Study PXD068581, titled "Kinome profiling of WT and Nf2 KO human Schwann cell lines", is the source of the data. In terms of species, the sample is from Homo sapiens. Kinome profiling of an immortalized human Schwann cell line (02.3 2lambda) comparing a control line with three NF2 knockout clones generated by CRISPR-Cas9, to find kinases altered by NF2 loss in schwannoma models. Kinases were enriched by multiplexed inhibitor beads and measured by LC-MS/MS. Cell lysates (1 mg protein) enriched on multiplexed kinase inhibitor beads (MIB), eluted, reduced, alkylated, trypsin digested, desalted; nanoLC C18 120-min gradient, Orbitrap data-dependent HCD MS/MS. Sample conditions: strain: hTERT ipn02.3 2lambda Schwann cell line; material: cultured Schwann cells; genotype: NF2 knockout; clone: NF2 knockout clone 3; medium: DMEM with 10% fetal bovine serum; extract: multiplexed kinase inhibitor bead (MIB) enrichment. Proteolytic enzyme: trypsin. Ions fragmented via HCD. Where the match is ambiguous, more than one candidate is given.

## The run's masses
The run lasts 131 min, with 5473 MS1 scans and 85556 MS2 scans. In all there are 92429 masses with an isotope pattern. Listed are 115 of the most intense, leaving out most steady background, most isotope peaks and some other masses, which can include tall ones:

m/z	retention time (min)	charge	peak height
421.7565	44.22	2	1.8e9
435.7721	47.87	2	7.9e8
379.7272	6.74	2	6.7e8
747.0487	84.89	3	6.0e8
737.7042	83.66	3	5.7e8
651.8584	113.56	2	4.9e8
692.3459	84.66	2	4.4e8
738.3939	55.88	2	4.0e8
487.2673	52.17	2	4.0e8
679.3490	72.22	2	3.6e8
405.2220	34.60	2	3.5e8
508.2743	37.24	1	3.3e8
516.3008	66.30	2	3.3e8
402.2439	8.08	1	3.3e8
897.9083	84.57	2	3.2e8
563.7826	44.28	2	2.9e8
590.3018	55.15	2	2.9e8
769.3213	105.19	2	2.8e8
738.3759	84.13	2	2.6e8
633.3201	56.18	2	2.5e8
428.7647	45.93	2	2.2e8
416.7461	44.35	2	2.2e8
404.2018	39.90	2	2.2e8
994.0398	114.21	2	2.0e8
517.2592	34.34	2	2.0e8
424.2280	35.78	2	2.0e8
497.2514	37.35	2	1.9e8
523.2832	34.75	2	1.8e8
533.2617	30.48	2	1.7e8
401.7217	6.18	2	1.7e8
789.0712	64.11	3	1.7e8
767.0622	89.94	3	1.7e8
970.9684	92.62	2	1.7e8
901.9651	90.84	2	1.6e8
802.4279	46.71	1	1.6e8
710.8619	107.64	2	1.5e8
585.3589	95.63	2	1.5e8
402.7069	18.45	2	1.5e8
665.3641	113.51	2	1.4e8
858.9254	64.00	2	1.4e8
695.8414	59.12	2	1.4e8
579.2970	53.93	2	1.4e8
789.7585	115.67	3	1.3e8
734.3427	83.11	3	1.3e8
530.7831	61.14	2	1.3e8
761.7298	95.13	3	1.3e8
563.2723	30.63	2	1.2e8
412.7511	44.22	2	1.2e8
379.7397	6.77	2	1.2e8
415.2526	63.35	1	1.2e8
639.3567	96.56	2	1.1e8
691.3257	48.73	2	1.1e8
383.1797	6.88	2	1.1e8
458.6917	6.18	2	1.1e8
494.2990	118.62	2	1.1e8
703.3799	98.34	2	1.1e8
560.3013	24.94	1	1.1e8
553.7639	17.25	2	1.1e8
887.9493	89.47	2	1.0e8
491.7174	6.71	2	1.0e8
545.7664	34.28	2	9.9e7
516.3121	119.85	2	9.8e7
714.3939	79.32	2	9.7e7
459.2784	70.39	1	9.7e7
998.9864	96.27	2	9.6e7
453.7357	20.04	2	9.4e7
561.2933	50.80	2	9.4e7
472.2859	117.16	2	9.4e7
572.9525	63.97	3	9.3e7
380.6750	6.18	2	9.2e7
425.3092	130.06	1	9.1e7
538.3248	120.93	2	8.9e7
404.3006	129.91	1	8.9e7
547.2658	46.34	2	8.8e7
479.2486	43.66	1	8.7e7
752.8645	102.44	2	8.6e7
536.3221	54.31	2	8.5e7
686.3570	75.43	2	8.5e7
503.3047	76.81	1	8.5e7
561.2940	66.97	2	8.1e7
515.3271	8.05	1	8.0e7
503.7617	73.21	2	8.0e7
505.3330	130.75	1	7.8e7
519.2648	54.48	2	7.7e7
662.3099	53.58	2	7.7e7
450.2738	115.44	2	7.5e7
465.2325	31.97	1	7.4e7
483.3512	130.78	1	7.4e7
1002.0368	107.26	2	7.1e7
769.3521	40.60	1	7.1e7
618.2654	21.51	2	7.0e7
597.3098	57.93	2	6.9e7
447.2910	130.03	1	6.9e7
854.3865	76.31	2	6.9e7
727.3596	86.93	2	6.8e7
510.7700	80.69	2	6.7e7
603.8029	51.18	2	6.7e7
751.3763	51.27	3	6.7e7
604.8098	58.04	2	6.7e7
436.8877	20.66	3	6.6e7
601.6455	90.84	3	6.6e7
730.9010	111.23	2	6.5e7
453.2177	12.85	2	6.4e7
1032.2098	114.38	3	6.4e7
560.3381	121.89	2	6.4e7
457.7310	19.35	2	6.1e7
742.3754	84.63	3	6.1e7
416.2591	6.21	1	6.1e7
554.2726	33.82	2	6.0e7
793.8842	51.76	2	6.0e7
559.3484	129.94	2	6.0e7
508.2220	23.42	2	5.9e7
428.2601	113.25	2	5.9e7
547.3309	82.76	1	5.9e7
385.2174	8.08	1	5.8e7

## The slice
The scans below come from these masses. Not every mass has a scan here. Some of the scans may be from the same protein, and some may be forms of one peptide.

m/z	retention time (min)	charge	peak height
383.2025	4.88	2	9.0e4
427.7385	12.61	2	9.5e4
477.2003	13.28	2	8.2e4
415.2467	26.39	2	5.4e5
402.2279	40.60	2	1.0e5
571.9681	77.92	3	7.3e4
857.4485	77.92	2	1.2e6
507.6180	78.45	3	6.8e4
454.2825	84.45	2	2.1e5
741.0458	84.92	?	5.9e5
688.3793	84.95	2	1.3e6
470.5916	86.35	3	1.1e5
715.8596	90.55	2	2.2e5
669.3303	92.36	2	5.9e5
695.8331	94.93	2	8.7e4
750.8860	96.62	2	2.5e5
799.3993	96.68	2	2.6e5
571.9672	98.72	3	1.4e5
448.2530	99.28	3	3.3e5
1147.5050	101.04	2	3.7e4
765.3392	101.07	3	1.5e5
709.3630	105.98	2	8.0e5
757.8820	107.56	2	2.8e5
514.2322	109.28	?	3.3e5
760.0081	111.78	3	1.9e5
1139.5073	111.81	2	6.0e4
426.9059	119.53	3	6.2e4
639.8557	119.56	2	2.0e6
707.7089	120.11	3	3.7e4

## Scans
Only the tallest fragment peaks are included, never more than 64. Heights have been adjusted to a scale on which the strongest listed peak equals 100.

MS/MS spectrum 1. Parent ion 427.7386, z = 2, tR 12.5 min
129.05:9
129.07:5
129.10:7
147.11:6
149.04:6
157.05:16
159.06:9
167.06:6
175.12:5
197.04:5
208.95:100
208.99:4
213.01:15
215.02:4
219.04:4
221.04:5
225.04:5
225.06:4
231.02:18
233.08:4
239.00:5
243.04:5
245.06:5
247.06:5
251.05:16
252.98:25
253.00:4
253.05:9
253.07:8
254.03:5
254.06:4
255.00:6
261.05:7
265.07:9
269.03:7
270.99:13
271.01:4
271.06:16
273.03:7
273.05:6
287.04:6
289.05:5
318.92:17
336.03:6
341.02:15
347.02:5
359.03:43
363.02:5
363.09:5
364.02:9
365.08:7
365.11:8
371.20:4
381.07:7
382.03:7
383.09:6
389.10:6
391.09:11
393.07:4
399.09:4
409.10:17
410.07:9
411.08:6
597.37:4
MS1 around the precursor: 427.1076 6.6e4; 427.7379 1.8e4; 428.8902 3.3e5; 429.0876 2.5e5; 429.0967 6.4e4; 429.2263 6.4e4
Peptide: EQLLSHK
Posterior probability: 85%
Next best: -
Protein: E3 ubiquitin-protein ligase listerin (LTN1, O94822)
Explained peaks: 129.10 y1-H2O | 147.11 y1 | 371.20 y3 | 597.37 y5

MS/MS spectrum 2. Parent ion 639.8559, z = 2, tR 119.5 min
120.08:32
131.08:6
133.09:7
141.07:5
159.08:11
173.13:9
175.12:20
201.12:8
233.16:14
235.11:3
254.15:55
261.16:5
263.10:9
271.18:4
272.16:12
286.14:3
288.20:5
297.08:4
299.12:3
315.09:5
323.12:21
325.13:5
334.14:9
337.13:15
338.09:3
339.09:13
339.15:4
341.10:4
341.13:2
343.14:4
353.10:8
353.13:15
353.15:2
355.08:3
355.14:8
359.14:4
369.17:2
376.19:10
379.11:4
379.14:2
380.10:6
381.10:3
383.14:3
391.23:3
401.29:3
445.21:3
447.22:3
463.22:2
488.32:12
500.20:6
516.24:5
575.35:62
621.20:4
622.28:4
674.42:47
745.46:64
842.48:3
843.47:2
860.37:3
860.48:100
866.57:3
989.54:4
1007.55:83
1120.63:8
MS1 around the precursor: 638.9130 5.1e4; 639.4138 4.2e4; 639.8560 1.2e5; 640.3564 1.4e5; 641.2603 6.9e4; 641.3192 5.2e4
Peptide: ASLFDAVSSLIR
Posterior probability: 99%
Next best: -
Protein: 5'-AMP-activated protein kinase subunit gamma-1 (PRKAG1, P54619)
Explained peaks: 120.08 imm. F | 131.08 a2 | 141.07 b2-H2O | 159.08 b2 | 173.13 internal SL-CO | 175.12 y1 | 201.12 internal SL | 233.16 internal LF-CO | 235.11 internal FD-CO | 254.15 b3-H2O | 261.16 internal LF | 263.10 internal FD | 271.18 y2-NH3 | 272.16 b3 | 286.14 internal DAV | 288.20 y2 | 334.14 internal FDA | 376.19 internal LFD | 401.29 y3 | 447.22 internal LFDA | 463.22 internal SLFD | 488.32 y4 | 516.24 b5-H2O | 575.35 y5 | 674.42 y6 | 745.46 y7 | 842.48 y8-H2O | 860.48 y8 | 989.54 y9-H2O | 1007.55 y9 | 1120.63 y10

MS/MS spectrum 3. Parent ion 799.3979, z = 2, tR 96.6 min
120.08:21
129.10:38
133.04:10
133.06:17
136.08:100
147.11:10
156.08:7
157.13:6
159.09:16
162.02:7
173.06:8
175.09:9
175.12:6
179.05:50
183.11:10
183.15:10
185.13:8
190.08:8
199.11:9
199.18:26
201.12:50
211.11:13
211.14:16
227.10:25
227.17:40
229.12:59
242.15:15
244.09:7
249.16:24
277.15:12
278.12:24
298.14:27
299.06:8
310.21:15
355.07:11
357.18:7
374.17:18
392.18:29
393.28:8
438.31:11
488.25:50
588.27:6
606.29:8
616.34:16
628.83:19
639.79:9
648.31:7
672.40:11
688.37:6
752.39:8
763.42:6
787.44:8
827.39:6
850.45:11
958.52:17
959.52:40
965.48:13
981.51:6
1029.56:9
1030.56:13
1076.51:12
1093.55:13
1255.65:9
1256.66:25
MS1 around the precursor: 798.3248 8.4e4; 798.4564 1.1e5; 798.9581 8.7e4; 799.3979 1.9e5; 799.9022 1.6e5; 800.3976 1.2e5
Peptide: EVYLQDSFKPLVC[Carbamidomethyl]
Posterior probability: 99%
Next best: -
Protein: 5'-AMP-activated protein kinase subunit gamma-1 (PRKAG1, P54619)
Explained peaks: 120.08 imm. F | 133.04 imm. C(cam) | 136.08 imm. Y | 179.05 y1 | 183.15 internal PL-CO | 201.12 a2 | 211.11 b2-H2O | 211.14 internal PL | 229.12 b2 | 242.15 internal LQ | 244.09 internal QD | 249.16 internal YL-CO | 277.15 internal YL | 278.12 y2 | 310.21 internal PLV | 357.18 internal LQD | 374.17 b3-H2O | 392.18 b3 | 438.31 internal KPLV | 488.25 y4 | 616.34 y5 | 763.42 y6 | 850.45 y7 | 965.48 y8 | 1076.51 y9-NH3

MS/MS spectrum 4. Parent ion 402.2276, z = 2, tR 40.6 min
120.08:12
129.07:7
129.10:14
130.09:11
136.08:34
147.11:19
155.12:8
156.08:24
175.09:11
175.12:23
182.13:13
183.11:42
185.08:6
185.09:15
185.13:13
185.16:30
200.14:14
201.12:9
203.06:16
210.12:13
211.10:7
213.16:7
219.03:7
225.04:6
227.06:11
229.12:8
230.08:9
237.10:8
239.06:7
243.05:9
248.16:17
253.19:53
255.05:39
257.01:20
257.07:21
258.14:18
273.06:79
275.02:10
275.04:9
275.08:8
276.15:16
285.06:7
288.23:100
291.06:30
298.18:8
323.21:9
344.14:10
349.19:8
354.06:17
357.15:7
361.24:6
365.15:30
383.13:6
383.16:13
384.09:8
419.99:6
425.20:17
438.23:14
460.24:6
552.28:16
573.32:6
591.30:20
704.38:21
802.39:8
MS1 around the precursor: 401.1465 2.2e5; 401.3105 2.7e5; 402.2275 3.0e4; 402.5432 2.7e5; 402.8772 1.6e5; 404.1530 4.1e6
Peptide: VLDDLTK
Posterior probability: 90%
Next best: -
Protein: E3 ubiquitin-protein ligase listerin (LTN1, O94822)
Explained peaks: 129.10 y1-H2O | 130.09 y1-NH3 | 147.11 y1 | 185.16 a2 | 213.16 b2 | 248.16 y2 | 361.24 y3 | 425.20 b4-H2O | 591.30 y5 | 704.38 y6

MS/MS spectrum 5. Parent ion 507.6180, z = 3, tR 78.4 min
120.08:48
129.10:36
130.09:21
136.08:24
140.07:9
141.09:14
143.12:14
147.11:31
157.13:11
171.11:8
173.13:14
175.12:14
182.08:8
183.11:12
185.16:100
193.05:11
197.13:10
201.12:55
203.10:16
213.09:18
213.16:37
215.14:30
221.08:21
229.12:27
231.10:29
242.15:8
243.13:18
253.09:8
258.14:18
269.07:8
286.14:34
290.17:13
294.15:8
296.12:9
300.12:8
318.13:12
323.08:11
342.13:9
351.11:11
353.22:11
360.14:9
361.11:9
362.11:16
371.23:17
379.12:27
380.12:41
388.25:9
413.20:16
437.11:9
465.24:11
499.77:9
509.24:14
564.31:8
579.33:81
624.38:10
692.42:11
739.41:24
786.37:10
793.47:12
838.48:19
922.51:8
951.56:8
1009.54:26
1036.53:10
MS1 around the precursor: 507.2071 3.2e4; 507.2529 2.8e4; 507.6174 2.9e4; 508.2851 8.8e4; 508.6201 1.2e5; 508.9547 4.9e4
Peptide: LDGILSETIPIHGR
Posterior probability: 99%
Next best: -
Protein: Terminal nucleotidyltransferase 5A (TENT5A, Q96IP4)
Explained peaks: 175.12 y1 | 201.12 a2 | 229.12 b2 | 258.14 a3 | 286.14 b3 | 290.17 y5^2+ | 300.12 internal SET-H2O | 318.13 internal SET | 371.23 internal GILS | 579.33 y5 | 692.42 y6 | 793.47 y7 | 922.51 y8 | 1009.54 y9
Likely interfering peptide: VLETELVDHVLQK (3+), giving 147.11 y1 | 213.16 b2 | 388.25 y3 | 624.38 y5 | 739.41 y6 | 838.48 y7 | 951.56 y8 | 1036.53 b9

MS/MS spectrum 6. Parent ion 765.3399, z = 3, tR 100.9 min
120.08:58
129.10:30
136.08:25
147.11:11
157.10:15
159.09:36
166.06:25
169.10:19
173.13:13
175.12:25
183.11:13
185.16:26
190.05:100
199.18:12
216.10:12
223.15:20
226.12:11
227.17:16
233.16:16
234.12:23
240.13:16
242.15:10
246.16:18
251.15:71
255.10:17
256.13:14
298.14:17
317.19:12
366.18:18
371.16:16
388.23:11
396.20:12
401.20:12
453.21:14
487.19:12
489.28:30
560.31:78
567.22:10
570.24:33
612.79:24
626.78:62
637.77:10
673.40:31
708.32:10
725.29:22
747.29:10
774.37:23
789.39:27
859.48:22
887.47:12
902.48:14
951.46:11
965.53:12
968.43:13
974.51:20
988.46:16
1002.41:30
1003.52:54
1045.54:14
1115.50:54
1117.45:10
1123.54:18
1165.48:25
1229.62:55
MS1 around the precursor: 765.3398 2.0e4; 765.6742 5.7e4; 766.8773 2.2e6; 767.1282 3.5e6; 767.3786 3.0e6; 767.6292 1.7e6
Peptide: [Acetyl]-M[Oxidation]EPAAGSSM[Oxidation]EPSADWLATAAAR
Posterior probability: 99%
Next best: -
Protein: Cyclin-dependent kinase inhibitor 2A (CDKN2A, P42771)
Explained peaks: 159.09 imm. W | 175.12 y1 | 190.05 b1 | 216.10 internal AGS | 240.13 internal PAA | 246.16 y2 | 255.10 b2-CH4SO | 256.13 internal PSA | 298.14 internal EPA | 317.19 y3 | 371.16 internal PSAD | 388.23 y4 | 487.19 b4 | 489.28 y5 | 560.31 y6 | 673.40 y7 | 859.48 y8 | 974.51 y9 | 988.46 y20^2+ | 1045.54 y10 | 1229.62 y12

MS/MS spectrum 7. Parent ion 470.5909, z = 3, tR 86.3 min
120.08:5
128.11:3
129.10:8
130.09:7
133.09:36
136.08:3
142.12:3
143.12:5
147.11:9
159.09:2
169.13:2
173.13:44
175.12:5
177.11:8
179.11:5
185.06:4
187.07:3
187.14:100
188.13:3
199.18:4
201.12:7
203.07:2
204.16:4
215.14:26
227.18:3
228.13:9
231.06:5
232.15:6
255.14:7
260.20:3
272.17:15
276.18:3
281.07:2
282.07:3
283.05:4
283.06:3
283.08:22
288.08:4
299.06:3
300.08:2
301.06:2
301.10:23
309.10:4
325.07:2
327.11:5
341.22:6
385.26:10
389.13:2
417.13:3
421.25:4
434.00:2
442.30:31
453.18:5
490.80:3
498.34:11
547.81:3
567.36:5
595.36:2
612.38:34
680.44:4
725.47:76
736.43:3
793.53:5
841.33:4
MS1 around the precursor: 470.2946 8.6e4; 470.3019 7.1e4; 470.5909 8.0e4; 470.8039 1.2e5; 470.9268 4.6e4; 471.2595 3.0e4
Peptide: SIDDGELLHGILK
Posterior probability: 99%
Next best: -
Protein: E3 ubiquitin-protein ligase listerin (LTN1, O94822)
Explained peaks: 129.10 y1-H2O | 130.09 y1-NH3 | 147.11 y1 | 173.13 a2 | 187.14 y3^2+ | 201.12 b2 | 260.20 y2 | 288.08 internal DDG | 417.13 internal DDGE | 421.25 internal LLHG | 547.81 y10^2+ | 567.36 y5 | 680.44 y6 | 793.53 y7

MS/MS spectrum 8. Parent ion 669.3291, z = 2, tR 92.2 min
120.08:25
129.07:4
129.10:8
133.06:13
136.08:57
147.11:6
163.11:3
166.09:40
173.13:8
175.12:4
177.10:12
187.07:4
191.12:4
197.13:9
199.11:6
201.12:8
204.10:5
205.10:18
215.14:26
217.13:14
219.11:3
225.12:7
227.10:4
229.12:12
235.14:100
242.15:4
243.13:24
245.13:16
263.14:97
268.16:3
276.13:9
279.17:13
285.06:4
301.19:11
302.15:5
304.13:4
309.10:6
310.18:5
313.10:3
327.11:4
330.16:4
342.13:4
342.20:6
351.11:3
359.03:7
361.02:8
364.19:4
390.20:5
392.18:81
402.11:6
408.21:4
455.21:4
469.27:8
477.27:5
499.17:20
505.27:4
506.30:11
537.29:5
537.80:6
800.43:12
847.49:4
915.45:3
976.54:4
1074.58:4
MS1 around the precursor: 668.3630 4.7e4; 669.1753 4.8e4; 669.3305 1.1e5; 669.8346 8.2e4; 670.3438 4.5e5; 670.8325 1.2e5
Peptide: no peptide assigned

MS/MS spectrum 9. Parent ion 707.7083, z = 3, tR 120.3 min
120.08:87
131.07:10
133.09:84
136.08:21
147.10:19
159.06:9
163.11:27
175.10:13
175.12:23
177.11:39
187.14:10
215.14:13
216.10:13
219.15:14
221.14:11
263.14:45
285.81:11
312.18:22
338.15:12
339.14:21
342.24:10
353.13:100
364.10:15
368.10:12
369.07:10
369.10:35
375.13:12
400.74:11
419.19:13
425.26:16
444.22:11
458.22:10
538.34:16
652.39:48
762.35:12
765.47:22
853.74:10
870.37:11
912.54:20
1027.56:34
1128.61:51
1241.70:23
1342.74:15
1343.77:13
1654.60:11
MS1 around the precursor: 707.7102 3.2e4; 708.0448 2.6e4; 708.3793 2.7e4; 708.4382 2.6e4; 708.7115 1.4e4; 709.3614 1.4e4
Peptide: QSFVGM[Oxidation]LTITDFINILHR
Posterior probability: 99%
Next best: -
Protein: 5'-AMP-activated protein kinase subunit gamma-1 (PRKAG1, P54619) (or a close relative)
Explained peaks: 120.08 imm. F | 175.12 y1 | 216.10 b2 | 312.18 y2 | 419.19 internal GM[Oxidation]LT | 425.26 y3 | 444.22 b4-H2O | 538.34 y4 | 652.39 y5 | 762.35 b7-NH3 | 765.47 y6 | 912.54 y7 | 1027.56 y8 | 1128.61 y9 | 1241.70 y10 | 1342.74 y11

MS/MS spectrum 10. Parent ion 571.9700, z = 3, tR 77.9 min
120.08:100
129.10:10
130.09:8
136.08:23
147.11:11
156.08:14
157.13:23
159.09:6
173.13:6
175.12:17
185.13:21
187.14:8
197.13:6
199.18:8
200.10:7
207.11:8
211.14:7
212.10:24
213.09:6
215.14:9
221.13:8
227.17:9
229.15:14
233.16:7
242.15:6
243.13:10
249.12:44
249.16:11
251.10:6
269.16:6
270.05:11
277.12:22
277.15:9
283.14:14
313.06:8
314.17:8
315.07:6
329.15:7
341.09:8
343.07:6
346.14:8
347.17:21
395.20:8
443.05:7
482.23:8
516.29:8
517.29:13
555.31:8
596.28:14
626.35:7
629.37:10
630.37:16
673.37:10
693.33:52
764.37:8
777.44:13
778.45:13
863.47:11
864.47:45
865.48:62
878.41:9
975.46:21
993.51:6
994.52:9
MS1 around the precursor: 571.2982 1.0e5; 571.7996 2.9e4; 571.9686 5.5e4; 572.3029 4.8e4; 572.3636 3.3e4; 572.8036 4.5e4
Peptide: ALLEAGALPNAPNSYGR
Posterior probability: 99%
Next best: -
Protein: Cyclin-dependent kinase inhibitor 2A (CDKN2A, P42771)
Explained peaks: 136.08 imm. Y | 157.13 a2 | 175.12 y1 | 185.13 b2 | 200.10 internal AGA | 242.15 internal GAL | 283.14 internal PNA | 314.17 internal LEA | 329.15 internal EAGA | 347.17 y6^2+ | 395.20 y3 | 482.23 y4 | 555.31 b6 | 596.28 y5 | 626.35 b7 | 693.33 y6 | 764.37 y7 | 878.41 y8 | 975.46 y9

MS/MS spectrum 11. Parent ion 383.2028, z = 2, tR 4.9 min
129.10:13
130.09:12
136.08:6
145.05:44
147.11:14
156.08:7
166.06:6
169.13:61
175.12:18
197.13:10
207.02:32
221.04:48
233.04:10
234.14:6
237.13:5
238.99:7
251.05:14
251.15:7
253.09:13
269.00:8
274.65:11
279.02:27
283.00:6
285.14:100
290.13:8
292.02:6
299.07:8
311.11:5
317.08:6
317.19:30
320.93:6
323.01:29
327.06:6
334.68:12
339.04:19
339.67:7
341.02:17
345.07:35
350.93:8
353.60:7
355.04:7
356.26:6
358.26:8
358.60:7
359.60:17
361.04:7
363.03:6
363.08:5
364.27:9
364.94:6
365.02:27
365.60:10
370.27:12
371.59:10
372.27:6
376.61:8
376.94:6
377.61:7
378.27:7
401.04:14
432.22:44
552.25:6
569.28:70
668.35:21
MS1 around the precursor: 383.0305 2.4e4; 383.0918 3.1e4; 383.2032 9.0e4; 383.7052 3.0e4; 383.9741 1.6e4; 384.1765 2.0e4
Peptide: PVHDAAR
Posterior probability: 98%
Next best: -
Protein: Cyclin-dependent kinase inhibitor 2A (CDKN2A, P42771) (or a close relative)
Explained peaks: 169.13 a2 | 175.12 y1 | 197.13 b2 | 285.14 y5^2+ | 317.19 y3 | 334.68 y6^2+ | 432.22 y4 | 552.25 y5-NH3 | 569.28 y5 | 668.35 y6

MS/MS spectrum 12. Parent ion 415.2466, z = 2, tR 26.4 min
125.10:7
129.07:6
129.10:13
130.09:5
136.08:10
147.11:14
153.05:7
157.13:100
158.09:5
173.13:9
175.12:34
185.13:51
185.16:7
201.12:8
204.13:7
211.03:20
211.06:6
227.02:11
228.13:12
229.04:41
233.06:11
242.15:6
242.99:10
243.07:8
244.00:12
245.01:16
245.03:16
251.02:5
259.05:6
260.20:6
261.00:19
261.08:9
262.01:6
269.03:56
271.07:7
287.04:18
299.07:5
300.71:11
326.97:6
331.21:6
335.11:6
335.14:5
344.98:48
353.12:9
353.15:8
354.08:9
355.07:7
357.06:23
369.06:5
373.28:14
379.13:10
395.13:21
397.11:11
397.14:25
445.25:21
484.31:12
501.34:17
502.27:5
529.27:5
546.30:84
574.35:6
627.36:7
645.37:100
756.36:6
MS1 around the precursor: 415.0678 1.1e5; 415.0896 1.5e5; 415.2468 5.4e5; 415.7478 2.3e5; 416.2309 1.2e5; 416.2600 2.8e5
Peptide: ALVTNGVR
Posterior probability: 99%
Next best: -
Protein: 5'-AMP-activated protein kinase subunit gamma-1 (PRKAG1, P54619)
Explained peaks: 157.13 a2 | 158.09 y1-NH3 | 175.12 y1 | 185.13 b2 | 331.21 y3 | 445.25 y4 | 529.27 y5-NH3 | 546.30 y5 | 627.36 y6-H2O | 645.37 y6

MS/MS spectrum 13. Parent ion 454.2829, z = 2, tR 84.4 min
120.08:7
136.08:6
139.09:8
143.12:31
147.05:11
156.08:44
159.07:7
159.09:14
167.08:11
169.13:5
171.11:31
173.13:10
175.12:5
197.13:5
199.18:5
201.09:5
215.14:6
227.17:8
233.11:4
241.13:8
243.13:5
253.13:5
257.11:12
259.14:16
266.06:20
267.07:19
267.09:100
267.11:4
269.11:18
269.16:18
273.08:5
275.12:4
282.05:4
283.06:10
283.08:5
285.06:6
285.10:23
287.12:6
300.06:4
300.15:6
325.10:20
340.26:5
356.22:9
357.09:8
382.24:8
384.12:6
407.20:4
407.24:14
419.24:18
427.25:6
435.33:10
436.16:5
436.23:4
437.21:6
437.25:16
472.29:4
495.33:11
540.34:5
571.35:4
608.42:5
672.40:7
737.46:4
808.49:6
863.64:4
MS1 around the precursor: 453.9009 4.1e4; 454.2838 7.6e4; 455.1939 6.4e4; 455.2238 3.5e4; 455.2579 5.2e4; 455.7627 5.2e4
Peptide: VAELLLLH
Posterior probability: 99%
Next best: -
Protein: Cyclin-dependent kinase inhibitor 2A (CDKN2A, P42771) (or a close relative)
Explained peaks: 143.12 a2 | 156.08 y1 | 171.11 b2 | 269.16 y2 | 300.15 b3 | 340.26 internal LLL | 356.22 internal ELL | 382.24 y3 | 427.25 internal AELL | 495.33 y4 | 608.42 y5 | 737.46 y6 | 808.49 y7

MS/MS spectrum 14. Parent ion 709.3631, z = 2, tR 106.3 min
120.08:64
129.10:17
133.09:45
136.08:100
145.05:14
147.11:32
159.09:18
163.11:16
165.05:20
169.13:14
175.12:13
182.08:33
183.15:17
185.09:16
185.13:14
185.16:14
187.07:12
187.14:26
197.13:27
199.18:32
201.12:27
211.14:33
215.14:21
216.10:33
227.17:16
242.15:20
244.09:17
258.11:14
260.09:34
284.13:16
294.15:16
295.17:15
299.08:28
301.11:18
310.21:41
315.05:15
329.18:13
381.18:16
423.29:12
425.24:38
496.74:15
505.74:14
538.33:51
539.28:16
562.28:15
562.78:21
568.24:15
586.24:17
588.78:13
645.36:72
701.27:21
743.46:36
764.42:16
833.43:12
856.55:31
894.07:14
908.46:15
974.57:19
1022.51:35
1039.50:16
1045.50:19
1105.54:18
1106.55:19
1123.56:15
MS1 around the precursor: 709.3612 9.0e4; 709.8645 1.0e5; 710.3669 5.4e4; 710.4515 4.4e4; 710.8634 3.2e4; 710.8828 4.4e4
Peptide: LPVIDPESGNTLY
Posterior probability: 99%
Next best: -
Protein: 5'-AMP-activated protein kinase subunit gamma-1 (PRKAG1, P54619)
Explained peaks: 136.08 imm. Y | 182.08 y1 | 183.15 a2 | 211.14 b2 | 295.17 y2 | 310.21 b3 | 329.18 internal NTL | 423.29 b4 | 425.24 internal PVID | 538.33 b5 | 764.42 b7 | 833.43 b8-H2O | 908.46 b9 | 1022.51 b10 | 1105.54 b11-H2O | 1106.55 b11-NH3 | 1123.56 b11

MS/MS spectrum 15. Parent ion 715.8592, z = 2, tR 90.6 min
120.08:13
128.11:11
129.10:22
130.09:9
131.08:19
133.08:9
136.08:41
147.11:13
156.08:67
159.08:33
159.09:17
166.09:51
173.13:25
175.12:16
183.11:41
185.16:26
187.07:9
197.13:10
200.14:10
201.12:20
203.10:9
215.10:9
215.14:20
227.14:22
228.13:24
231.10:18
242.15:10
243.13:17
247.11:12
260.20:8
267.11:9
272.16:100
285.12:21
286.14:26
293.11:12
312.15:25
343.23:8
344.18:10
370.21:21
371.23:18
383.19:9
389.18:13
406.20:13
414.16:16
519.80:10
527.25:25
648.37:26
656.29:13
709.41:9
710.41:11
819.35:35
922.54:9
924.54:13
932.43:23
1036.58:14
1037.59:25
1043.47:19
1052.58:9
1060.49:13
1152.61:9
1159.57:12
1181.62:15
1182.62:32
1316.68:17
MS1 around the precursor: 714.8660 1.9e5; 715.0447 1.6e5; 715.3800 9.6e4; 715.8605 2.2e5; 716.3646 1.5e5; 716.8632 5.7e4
Peptide: SALVQIYELEEH
Posterior probability: 99%
Next best: -
Protein: 5'-AMP-activated protein kinase subunit gamma-1 (PRKAG1, P54619)
Explained peaks: 131.08 a2 | 136.08 imm. Y | 156.08 y1 | 159.08 b2 | 267.11 y2-H2O | 272.16 b3 | 285.12 y2 | 343.23 a4 | 371.23 b4 | 406.20 internal IYE | 414.16 y3 | 527.25 y4 | 656.29 y5 | 819.35 y6 | 932.43 y7 | 1043.47 y8-NH3 | 1060.49 y8 | 1159.57 y9

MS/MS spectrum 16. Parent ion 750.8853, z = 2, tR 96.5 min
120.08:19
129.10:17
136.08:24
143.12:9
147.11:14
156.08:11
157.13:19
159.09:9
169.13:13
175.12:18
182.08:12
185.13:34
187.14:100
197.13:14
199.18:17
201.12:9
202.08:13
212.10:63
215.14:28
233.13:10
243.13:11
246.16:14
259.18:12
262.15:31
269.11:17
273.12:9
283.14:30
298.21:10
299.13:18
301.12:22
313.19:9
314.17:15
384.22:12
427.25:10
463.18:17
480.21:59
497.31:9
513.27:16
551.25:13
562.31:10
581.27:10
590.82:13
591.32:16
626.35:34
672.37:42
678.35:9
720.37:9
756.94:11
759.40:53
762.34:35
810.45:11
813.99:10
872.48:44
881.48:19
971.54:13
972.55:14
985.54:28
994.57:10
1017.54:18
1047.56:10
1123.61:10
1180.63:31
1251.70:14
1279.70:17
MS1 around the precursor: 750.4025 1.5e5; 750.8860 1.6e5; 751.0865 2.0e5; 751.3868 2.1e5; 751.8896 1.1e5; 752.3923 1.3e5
Compared with scan 10, this peptide measures about 213.13 Da lighter. The peaks in common include scan 10's b2 and b7. Shifted by that mass: scan 10's y6 to 480.21 (y4 here), y7 to 551.25 (y5 here), y9 to 762.34 (y7 here).
Peptide: ALLEAGALPNAPNSY
Posterior probability: 99%
Next best: -
Protein: Cyclin-dependent kinase inhibitor 2A (CDKN2A, P42771)
Explained peaks: 136.08 imm. Y | 157.13 a2 | 182.08 y1 | 185.13 b2 | 269.11 y2 | 283.14 internal PNA | 298.21 b3 | 299.13 internal PNS | 313.19 internal AGAL | 314.17 internal LEA | 427.25 b4 | 463.18 y4-NH3 | 480.21 y4 | 551.25 y5 | 581.27 internal PNAPNS | 626.35 b7 | 762.34 y7

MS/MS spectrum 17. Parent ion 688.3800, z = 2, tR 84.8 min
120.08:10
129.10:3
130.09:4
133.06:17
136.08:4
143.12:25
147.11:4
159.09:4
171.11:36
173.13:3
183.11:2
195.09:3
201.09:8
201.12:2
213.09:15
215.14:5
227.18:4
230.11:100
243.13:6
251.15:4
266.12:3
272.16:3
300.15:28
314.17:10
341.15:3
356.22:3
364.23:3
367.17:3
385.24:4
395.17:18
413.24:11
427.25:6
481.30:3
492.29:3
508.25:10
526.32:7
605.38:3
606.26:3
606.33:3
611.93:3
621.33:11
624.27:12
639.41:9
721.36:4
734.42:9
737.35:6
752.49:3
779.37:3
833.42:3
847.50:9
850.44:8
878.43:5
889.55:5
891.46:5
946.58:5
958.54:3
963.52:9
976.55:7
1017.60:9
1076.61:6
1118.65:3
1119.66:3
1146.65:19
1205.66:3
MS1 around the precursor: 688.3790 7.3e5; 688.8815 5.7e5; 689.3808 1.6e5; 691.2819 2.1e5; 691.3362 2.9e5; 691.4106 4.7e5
Compared with scan 13, this peptide measures about 468.19 Da heavier. The peaks in common include scan 13's b2 and b3. Shifted by that mass: scan 13's y1 to 624.27 (y6 here), y2 to 737.35 (y7 here), y3 to 850.44 (y8 here), y4 to 963.52 (y9 here), y5 to 1076.61 (y10 here).
Peptide: VAELLLLHGAEPN
Posterior probability: 99%
Next best: -
Protein: Cyclin-dependent kinase inhibitor 2A (CDKN2A, P42771) (or a close relative)
Explained peaks: 133.06 y1 | 143.12 a2 | 171.11 b2 | 195.09 internal HG | 201.09 internal AE | 213.09 y2-NH3 | 215.14 internal EL-CO | 227.18 internal LL | 230.11 y2 | 243.13 internal EL | 251.15 internal LH | 266.12 internal HGA | 272.16 a3 | 300.15 b3 | 314.17 internal AEL | 341.15 y3-H2O | 356.22 internal ELL | 364.23 internal LLH | 385.24 a4 | 395.17 internal HGAE | 413.24 b4 | 427.25 internal AELL | 526.32 b5 | 606.26 y6-H2O | 624.27 y6 | 639.41 b6 | 737.35 y7 | 752.49 b7 | 833.42 y8-NH3 | 850.44 y8 | 889.55 b8 | 946.58 b9 | 963.52 y9 | 1017.60 b10 | 1076.61 y10 | 1118.65 a11 | 1119.66 a11 isotope | 1146.65 b11 | 1205.66 y11

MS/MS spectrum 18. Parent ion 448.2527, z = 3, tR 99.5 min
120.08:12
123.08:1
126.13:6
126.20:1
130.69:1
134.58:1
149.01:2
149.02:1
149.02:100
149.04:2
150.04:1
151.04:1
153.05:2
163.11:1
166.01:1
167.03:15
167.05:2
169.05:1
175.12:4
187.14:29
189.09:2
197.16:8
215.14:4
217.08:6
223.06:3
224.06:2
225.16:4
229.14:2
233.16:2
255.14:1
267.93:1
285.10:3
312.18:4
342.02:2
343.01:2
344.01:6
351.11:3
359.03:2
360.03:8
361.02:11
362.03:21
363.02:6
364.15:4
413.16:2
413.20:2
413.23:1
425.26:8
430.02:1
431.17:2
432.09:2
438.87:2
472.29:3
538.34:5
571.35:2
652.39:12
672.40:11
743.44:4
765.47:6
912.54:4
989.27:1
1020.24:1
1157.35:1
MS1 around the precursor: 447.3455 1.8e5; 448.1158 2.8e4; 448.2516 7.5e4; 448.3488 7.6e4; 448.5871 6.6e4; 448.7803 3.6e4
Against scan 9, the neutral mass is about 778.37 Da lighter. Shared peaks include that scan's y1, y2, y3, y4, y5, y6 and y7.
Peptide: TITDFINILHR
Posterior probability: 99%
Next best: -
Protein: 5'-AMP-activated protein kinase subunit gamma-1 (PRKAG1, P54619) (or a close relative)
Explained peaks: 120.08 imm. F | 175.12 y1 | 187.14 a2 | 215.14 b2 | 312.18 y2 | 364.15 internal TDF | 425.26 y3 | 538.34 y4 | 652.39 y5 | 765.47 y6 | 912.54 y7

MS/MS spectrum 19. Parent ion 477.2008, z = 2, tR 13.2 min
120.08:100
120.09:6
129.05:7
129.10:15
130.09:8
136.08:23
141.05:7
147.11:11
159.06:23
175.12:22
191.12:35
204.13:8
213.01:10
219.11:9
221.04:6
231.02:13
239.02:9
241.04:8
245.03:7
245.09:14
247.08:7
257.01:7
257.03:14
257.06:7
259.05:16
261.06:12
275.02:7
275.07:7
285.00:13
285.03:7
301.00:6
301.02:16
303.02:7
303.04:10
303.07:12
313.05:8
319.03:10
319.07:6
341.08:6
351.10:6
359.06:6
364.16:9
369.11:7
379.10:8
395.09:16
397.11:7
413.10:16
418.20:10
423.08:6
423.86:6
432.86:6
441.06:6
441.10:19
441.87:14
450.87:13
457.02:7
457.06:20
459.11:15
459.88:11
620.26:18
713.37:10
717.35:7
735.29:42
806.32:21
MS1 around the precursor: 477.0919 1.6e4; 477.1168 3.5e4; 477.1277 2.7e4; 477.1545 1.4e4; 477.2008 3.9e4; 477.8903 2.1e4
Peptide: FADSDQDR
Posterior probability: 99%
Next best: -
Protein: Caveolin-2 (CAV2, P51636)
Explained peaks: 120.08 imm. F | 175.12 y1 | 191.12 a2 | 219.11 b2 | 418.20 y3 | 620.26 y5 | 735.29 y6 | 806.32 y7

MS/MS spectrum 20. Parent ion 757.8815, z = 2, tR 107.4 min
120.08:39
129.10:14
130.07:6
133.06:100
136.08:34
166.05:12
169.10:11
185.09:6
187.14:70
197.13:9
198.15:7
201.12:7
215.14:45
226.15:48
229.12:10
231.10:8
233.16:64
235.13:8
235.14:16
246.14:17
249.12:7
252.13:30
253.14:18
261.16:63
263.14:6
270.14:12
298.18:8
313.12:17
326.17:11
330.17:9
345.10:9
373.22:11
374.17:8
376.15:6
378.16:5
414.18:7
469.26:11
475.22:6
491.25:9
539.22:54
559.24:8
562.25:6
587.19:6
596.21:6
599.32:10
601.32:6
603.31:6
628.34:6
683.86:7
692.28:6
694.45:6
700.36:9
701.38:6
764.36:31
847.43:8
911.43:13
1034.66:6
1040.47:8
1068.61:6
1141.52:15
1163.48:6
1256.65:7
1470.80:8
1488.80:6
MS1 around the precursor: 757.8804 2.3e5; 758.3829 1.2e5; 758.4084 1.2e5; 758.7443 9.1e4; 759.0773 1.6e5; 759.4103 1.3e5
Peptide: LFITEFPKPEFM[Oxidation]
Posterior probability: 99%
Next best: -
Protein: 5'-AMP-activated protein kinase subunit gamma-1 (PRKAG1, P54619)
Explained peaks: 120.08 imm. F | 166.05 y1 | 233.16 a2 | 249.12 y2-CH4SO | 261.16 b2 | 313.12 y2 | 373.22 internal FPK | 374.17 y6-NH3^2+ | 378.16 y3-CH4SO | 475.22 y4-CH4SO | 491.25 internal FITE | 539.22 y4 | 599.32 internal PKPEF | 603.31 y5-CH4SO | 700.36 y6-CH4SO | 764.36 y6 | 847.43 y7-CH4SO | 911.43 y7 | 1040.47 y8 | 1141.52 y9

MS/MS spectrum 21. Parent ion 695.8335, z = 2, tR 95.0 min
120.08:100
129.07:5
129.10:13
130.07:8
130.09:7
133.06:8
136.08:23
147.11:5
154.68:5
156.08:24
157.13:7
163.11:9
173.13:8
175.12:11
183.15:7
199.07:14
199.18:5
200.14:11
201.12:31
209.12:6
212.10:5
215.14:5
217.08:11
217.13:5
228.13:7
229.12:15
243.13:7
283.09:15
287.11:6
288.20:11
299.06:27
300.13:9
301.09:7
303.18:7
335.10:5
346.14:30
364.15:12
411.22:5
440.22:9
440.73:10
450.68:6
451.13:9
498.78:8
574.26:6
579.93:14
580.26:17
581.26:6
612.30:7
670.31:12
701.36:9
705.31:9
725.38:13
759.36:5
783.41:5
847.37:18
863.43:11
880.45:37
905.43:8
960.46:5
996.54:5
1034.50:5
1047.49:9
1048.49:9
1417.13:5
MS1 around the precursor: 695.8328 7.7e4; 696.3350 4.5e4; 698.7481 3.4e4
Peptide: ESFFPLTEGNLH
Posterior probability: 99%
Next best: -
Protein: E3 ubiquitin-protein ligase listerin (LTN1, O94822)
Explained peaks: 120.08 imm. F | 156.08 y1 | 199.07 b2-H2O | 217.08 b2 | 346.14 b3-H2O | 364.15 b3 | 440.22 y4 | 440.73 y8^2+ | 612.30 internal PLTEGN | 670.31 y6 | 863.43 y8-NH3 | 880.45 y8

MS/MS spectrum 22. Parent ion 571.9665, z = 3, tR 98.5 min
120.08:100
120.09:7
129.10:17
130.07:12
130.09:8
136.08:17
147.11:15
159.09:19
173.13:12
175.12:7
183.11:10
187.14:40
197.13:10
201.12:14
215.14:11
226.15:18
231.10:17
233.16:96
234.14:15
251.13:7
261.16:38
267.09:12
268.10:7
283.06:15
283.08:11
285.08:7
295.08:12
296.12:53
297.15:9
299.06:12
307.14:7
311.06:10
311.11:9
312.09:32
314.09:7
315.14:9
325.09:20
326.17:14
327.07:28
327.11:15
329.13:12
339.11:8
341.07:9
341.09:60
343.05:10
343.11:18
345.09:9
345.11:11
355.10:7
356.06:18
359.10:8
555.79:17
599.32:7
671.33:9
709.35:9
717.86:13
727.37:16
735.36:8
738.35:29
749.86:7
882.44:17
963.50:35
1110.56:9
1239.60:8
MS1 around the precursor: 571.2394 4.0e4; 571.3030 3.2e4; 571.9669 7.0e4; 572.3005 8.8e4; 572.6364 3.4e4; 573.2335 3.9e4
Relative to scan 20, this peptide measures about 199.13 Da heavier. Recurring here: scan 20's b2. Moved by the same mass: that scan's y4 to 738.35 (y6 here), y6 to 963.50 (y8 here), y7 to 1110.56 (y9 here), y8 to 1239.60 (y10 here).
Peptide: LFITEFPKPEFMSK
Posterior probability: 99%
Next best: -
Protein: 5'-AMP-activated protein kinase subunit gamma-1 (PRKAG1, P54619)
Explained peaks: 120.08 imm. F | 129.10 y1-H2O | 130.09 y1-NH3 | 147.11 y1 | 233.16 a2 | 234.14 y2 | 261.16 b2 | 555.79 y9^2+ | 599.32 internal PKPEF | 727.37 y12^2+ | 738.35 y6 | 963.50 y8 | 1110.56 y9 | 1239.60 y10

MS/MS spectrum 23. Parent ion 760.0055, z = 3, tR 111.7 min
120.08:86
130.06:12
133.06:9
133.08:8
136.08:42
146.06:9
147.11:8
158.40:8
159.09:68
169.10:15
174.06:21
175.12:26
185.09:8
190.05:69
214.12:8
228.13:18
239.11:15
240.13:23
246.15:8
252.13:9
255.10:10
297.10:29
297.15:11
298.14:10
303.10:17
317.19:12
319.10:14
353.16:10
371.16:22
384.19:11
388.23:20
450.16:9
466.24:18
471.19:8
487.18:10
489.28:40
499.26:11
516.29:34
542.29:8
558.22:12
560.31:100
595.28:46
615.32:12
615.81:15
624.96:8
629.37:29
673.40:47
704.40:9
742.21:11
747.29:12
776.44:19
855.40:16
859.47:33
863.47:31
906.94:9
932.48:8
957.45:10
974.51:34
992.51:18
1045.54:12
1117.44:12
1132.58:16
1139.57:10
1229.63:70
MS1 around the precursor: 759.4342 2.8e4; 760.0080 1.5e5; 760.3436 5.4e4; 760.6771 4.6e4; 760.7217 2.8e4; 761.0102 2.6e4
Against scan 6, this peptide measures about 16.00 Da lighter. Recurring here: scan 6's y4, y5, y6, y7, y8, y9, y10 and y12.
Peptide: [Acetyl]-M[Oxidation]EPAAGSSMEPSADWLATAAAR
Posterior probability: 90%
Next best: [Acetyl]-MEPAAGSSM[Oxidation]EPSADWLATAAAR (prob. 5%)
Protein: Cyclin-dependent kinase inhibitor 2A (CDKN2A, P42771)
Explained peaks for the first candidate: 159.09 imm. W | 169.10 internal PA | 175.12 y1 | 185.09 internal PS | 190.05 b1 | 214.12 internal AAA | 240.13 internal PAA | 246.15 y2 | 255.10 b2-CH4SO | 297.15 internal PAAG | 298.14 internal EPA | 317.19 y3 | 319.10 b2 | 371.16 internal PSAD | 384.19 internal PAAGS | 388.23 y4 | 487.18 b4 | 489.28 y5 | 558.22 b5 | 560.31 y6 | 615.32 y12^2+ | 615.81 y12^2+ isotope | 673.40 y7 | 859.47 y8 | 974.51 y9 | 1045.54 y10 | 1132.58 y11 | 1229.63 y12

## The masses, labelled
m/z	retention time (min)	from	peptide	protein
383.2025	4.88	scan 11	PVHDAAR	CDKN2A (or a close relative)
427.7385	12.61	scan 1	EQLLSHK	LTN1
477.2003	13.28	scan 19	FADSDQDR	CAV2
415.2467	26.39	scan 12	ALVTNGVR	PRKAG1
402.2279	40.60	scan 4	VLDDLTK	LTN1
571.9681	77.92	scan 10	ALLEAGALPNAPNSYGR	CDKN2A
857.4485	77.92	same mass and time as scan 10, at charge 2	ALLEAGALPNAPNSYGR	CDKN2A
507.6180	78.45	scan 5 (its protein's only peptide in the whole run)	LDGILSETIPIHGR	TENT5A (rests on one peptide)
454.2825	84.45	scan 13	VAELLLLH	CDKN2A (or a close relative)
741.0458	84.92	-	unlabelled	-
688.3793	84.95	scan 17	VAELLLLHGAEPN	CDKN2A (or a close relative)
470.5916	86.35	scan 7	SIDDGELLHGILK	LTN1
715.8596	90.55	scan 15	SALVQIYELEEH	PRKAG1
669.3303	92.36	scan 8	unlabelled	-
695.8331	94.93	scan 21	ESFFPLTEGNLH	LTN1
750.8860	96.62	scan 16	ALLEAGALPNAPNSY	CDKN2A
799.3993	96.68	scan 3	EVYLQDSFKPLVC[Carbamidomethyl]	PRKAG1
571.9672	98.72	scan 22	LFITEFPKPEFMSK	PRKAG1
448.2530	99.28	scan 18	TITDFINILHR	PRKAG1 (or a close relative)
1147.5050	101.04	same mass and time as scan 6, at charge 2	[Acetyl]-M[Oxidation]EPAAGSSM[Oxidation]EPSADWLATAAAR	CDKN2A
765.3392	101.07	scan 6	[Acetyl]-M[Oxidation]EPAAGSSM[Oxidation]EPSADWLATAAAR	CDKN2A
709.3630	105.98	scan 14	LPVIDPESGNTLY	PRKAG1
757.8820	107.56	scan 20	LFITEFPKPEFM[Oxidation]	PRKAG1
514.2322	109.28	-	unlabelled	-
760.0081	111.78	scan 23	[Acetyl]-M[Oxidation]EPAAGSSMEPSADWLATAAAR (site uncertain)	CDKN2A
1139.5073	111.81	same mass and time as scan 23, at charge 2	[Acetyl]-M[Oxidation]EPAAGSSMEPSADWLATAAAR (site uncertain)	CDKN2A
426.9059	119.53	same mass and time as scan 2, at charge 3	ASLFDAVSSLIR	PRKAG1
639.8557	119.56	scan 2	ASLFDAVSSLIR	PRKAG1
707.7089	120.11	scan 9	QSFVGM[Oxidation]LTITDFINILHR	PRKAG1 (or a close relative)

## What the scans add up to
- Scans 1, 4, 7 and 21: 4 peptides of E3 ubiquitin-protein ligase listerin (LTN1, O94822). These scans cover residues 701-707, 1114-1125, 1179-1191 and 1356-1362 of its 1766 residues.
- Scans 2, 3, 9, 12, 14, 15, 18, 20 and 22: 9 peptides of 5'-AMP-activated protein kinase subunit gamma-1 (PRKAG1, P54619). These scans cover residues 63-70, 80-97, 101-112, 119-131, 136-147, 153-165 and 178-191 of its 331 residues. 2 of the peptides could also come from a close relative.
- Scans 6, 10, 11, 13, 16, 17 and 23: 6 peptides of Cyclin-dependent kinase inhibitor 2A (CDKN2A, P42771). These scans cover residues 1-22, 30-46, 59-71 and 81-87 of its 156 residues. 3 of the peptides could also come from a close relative.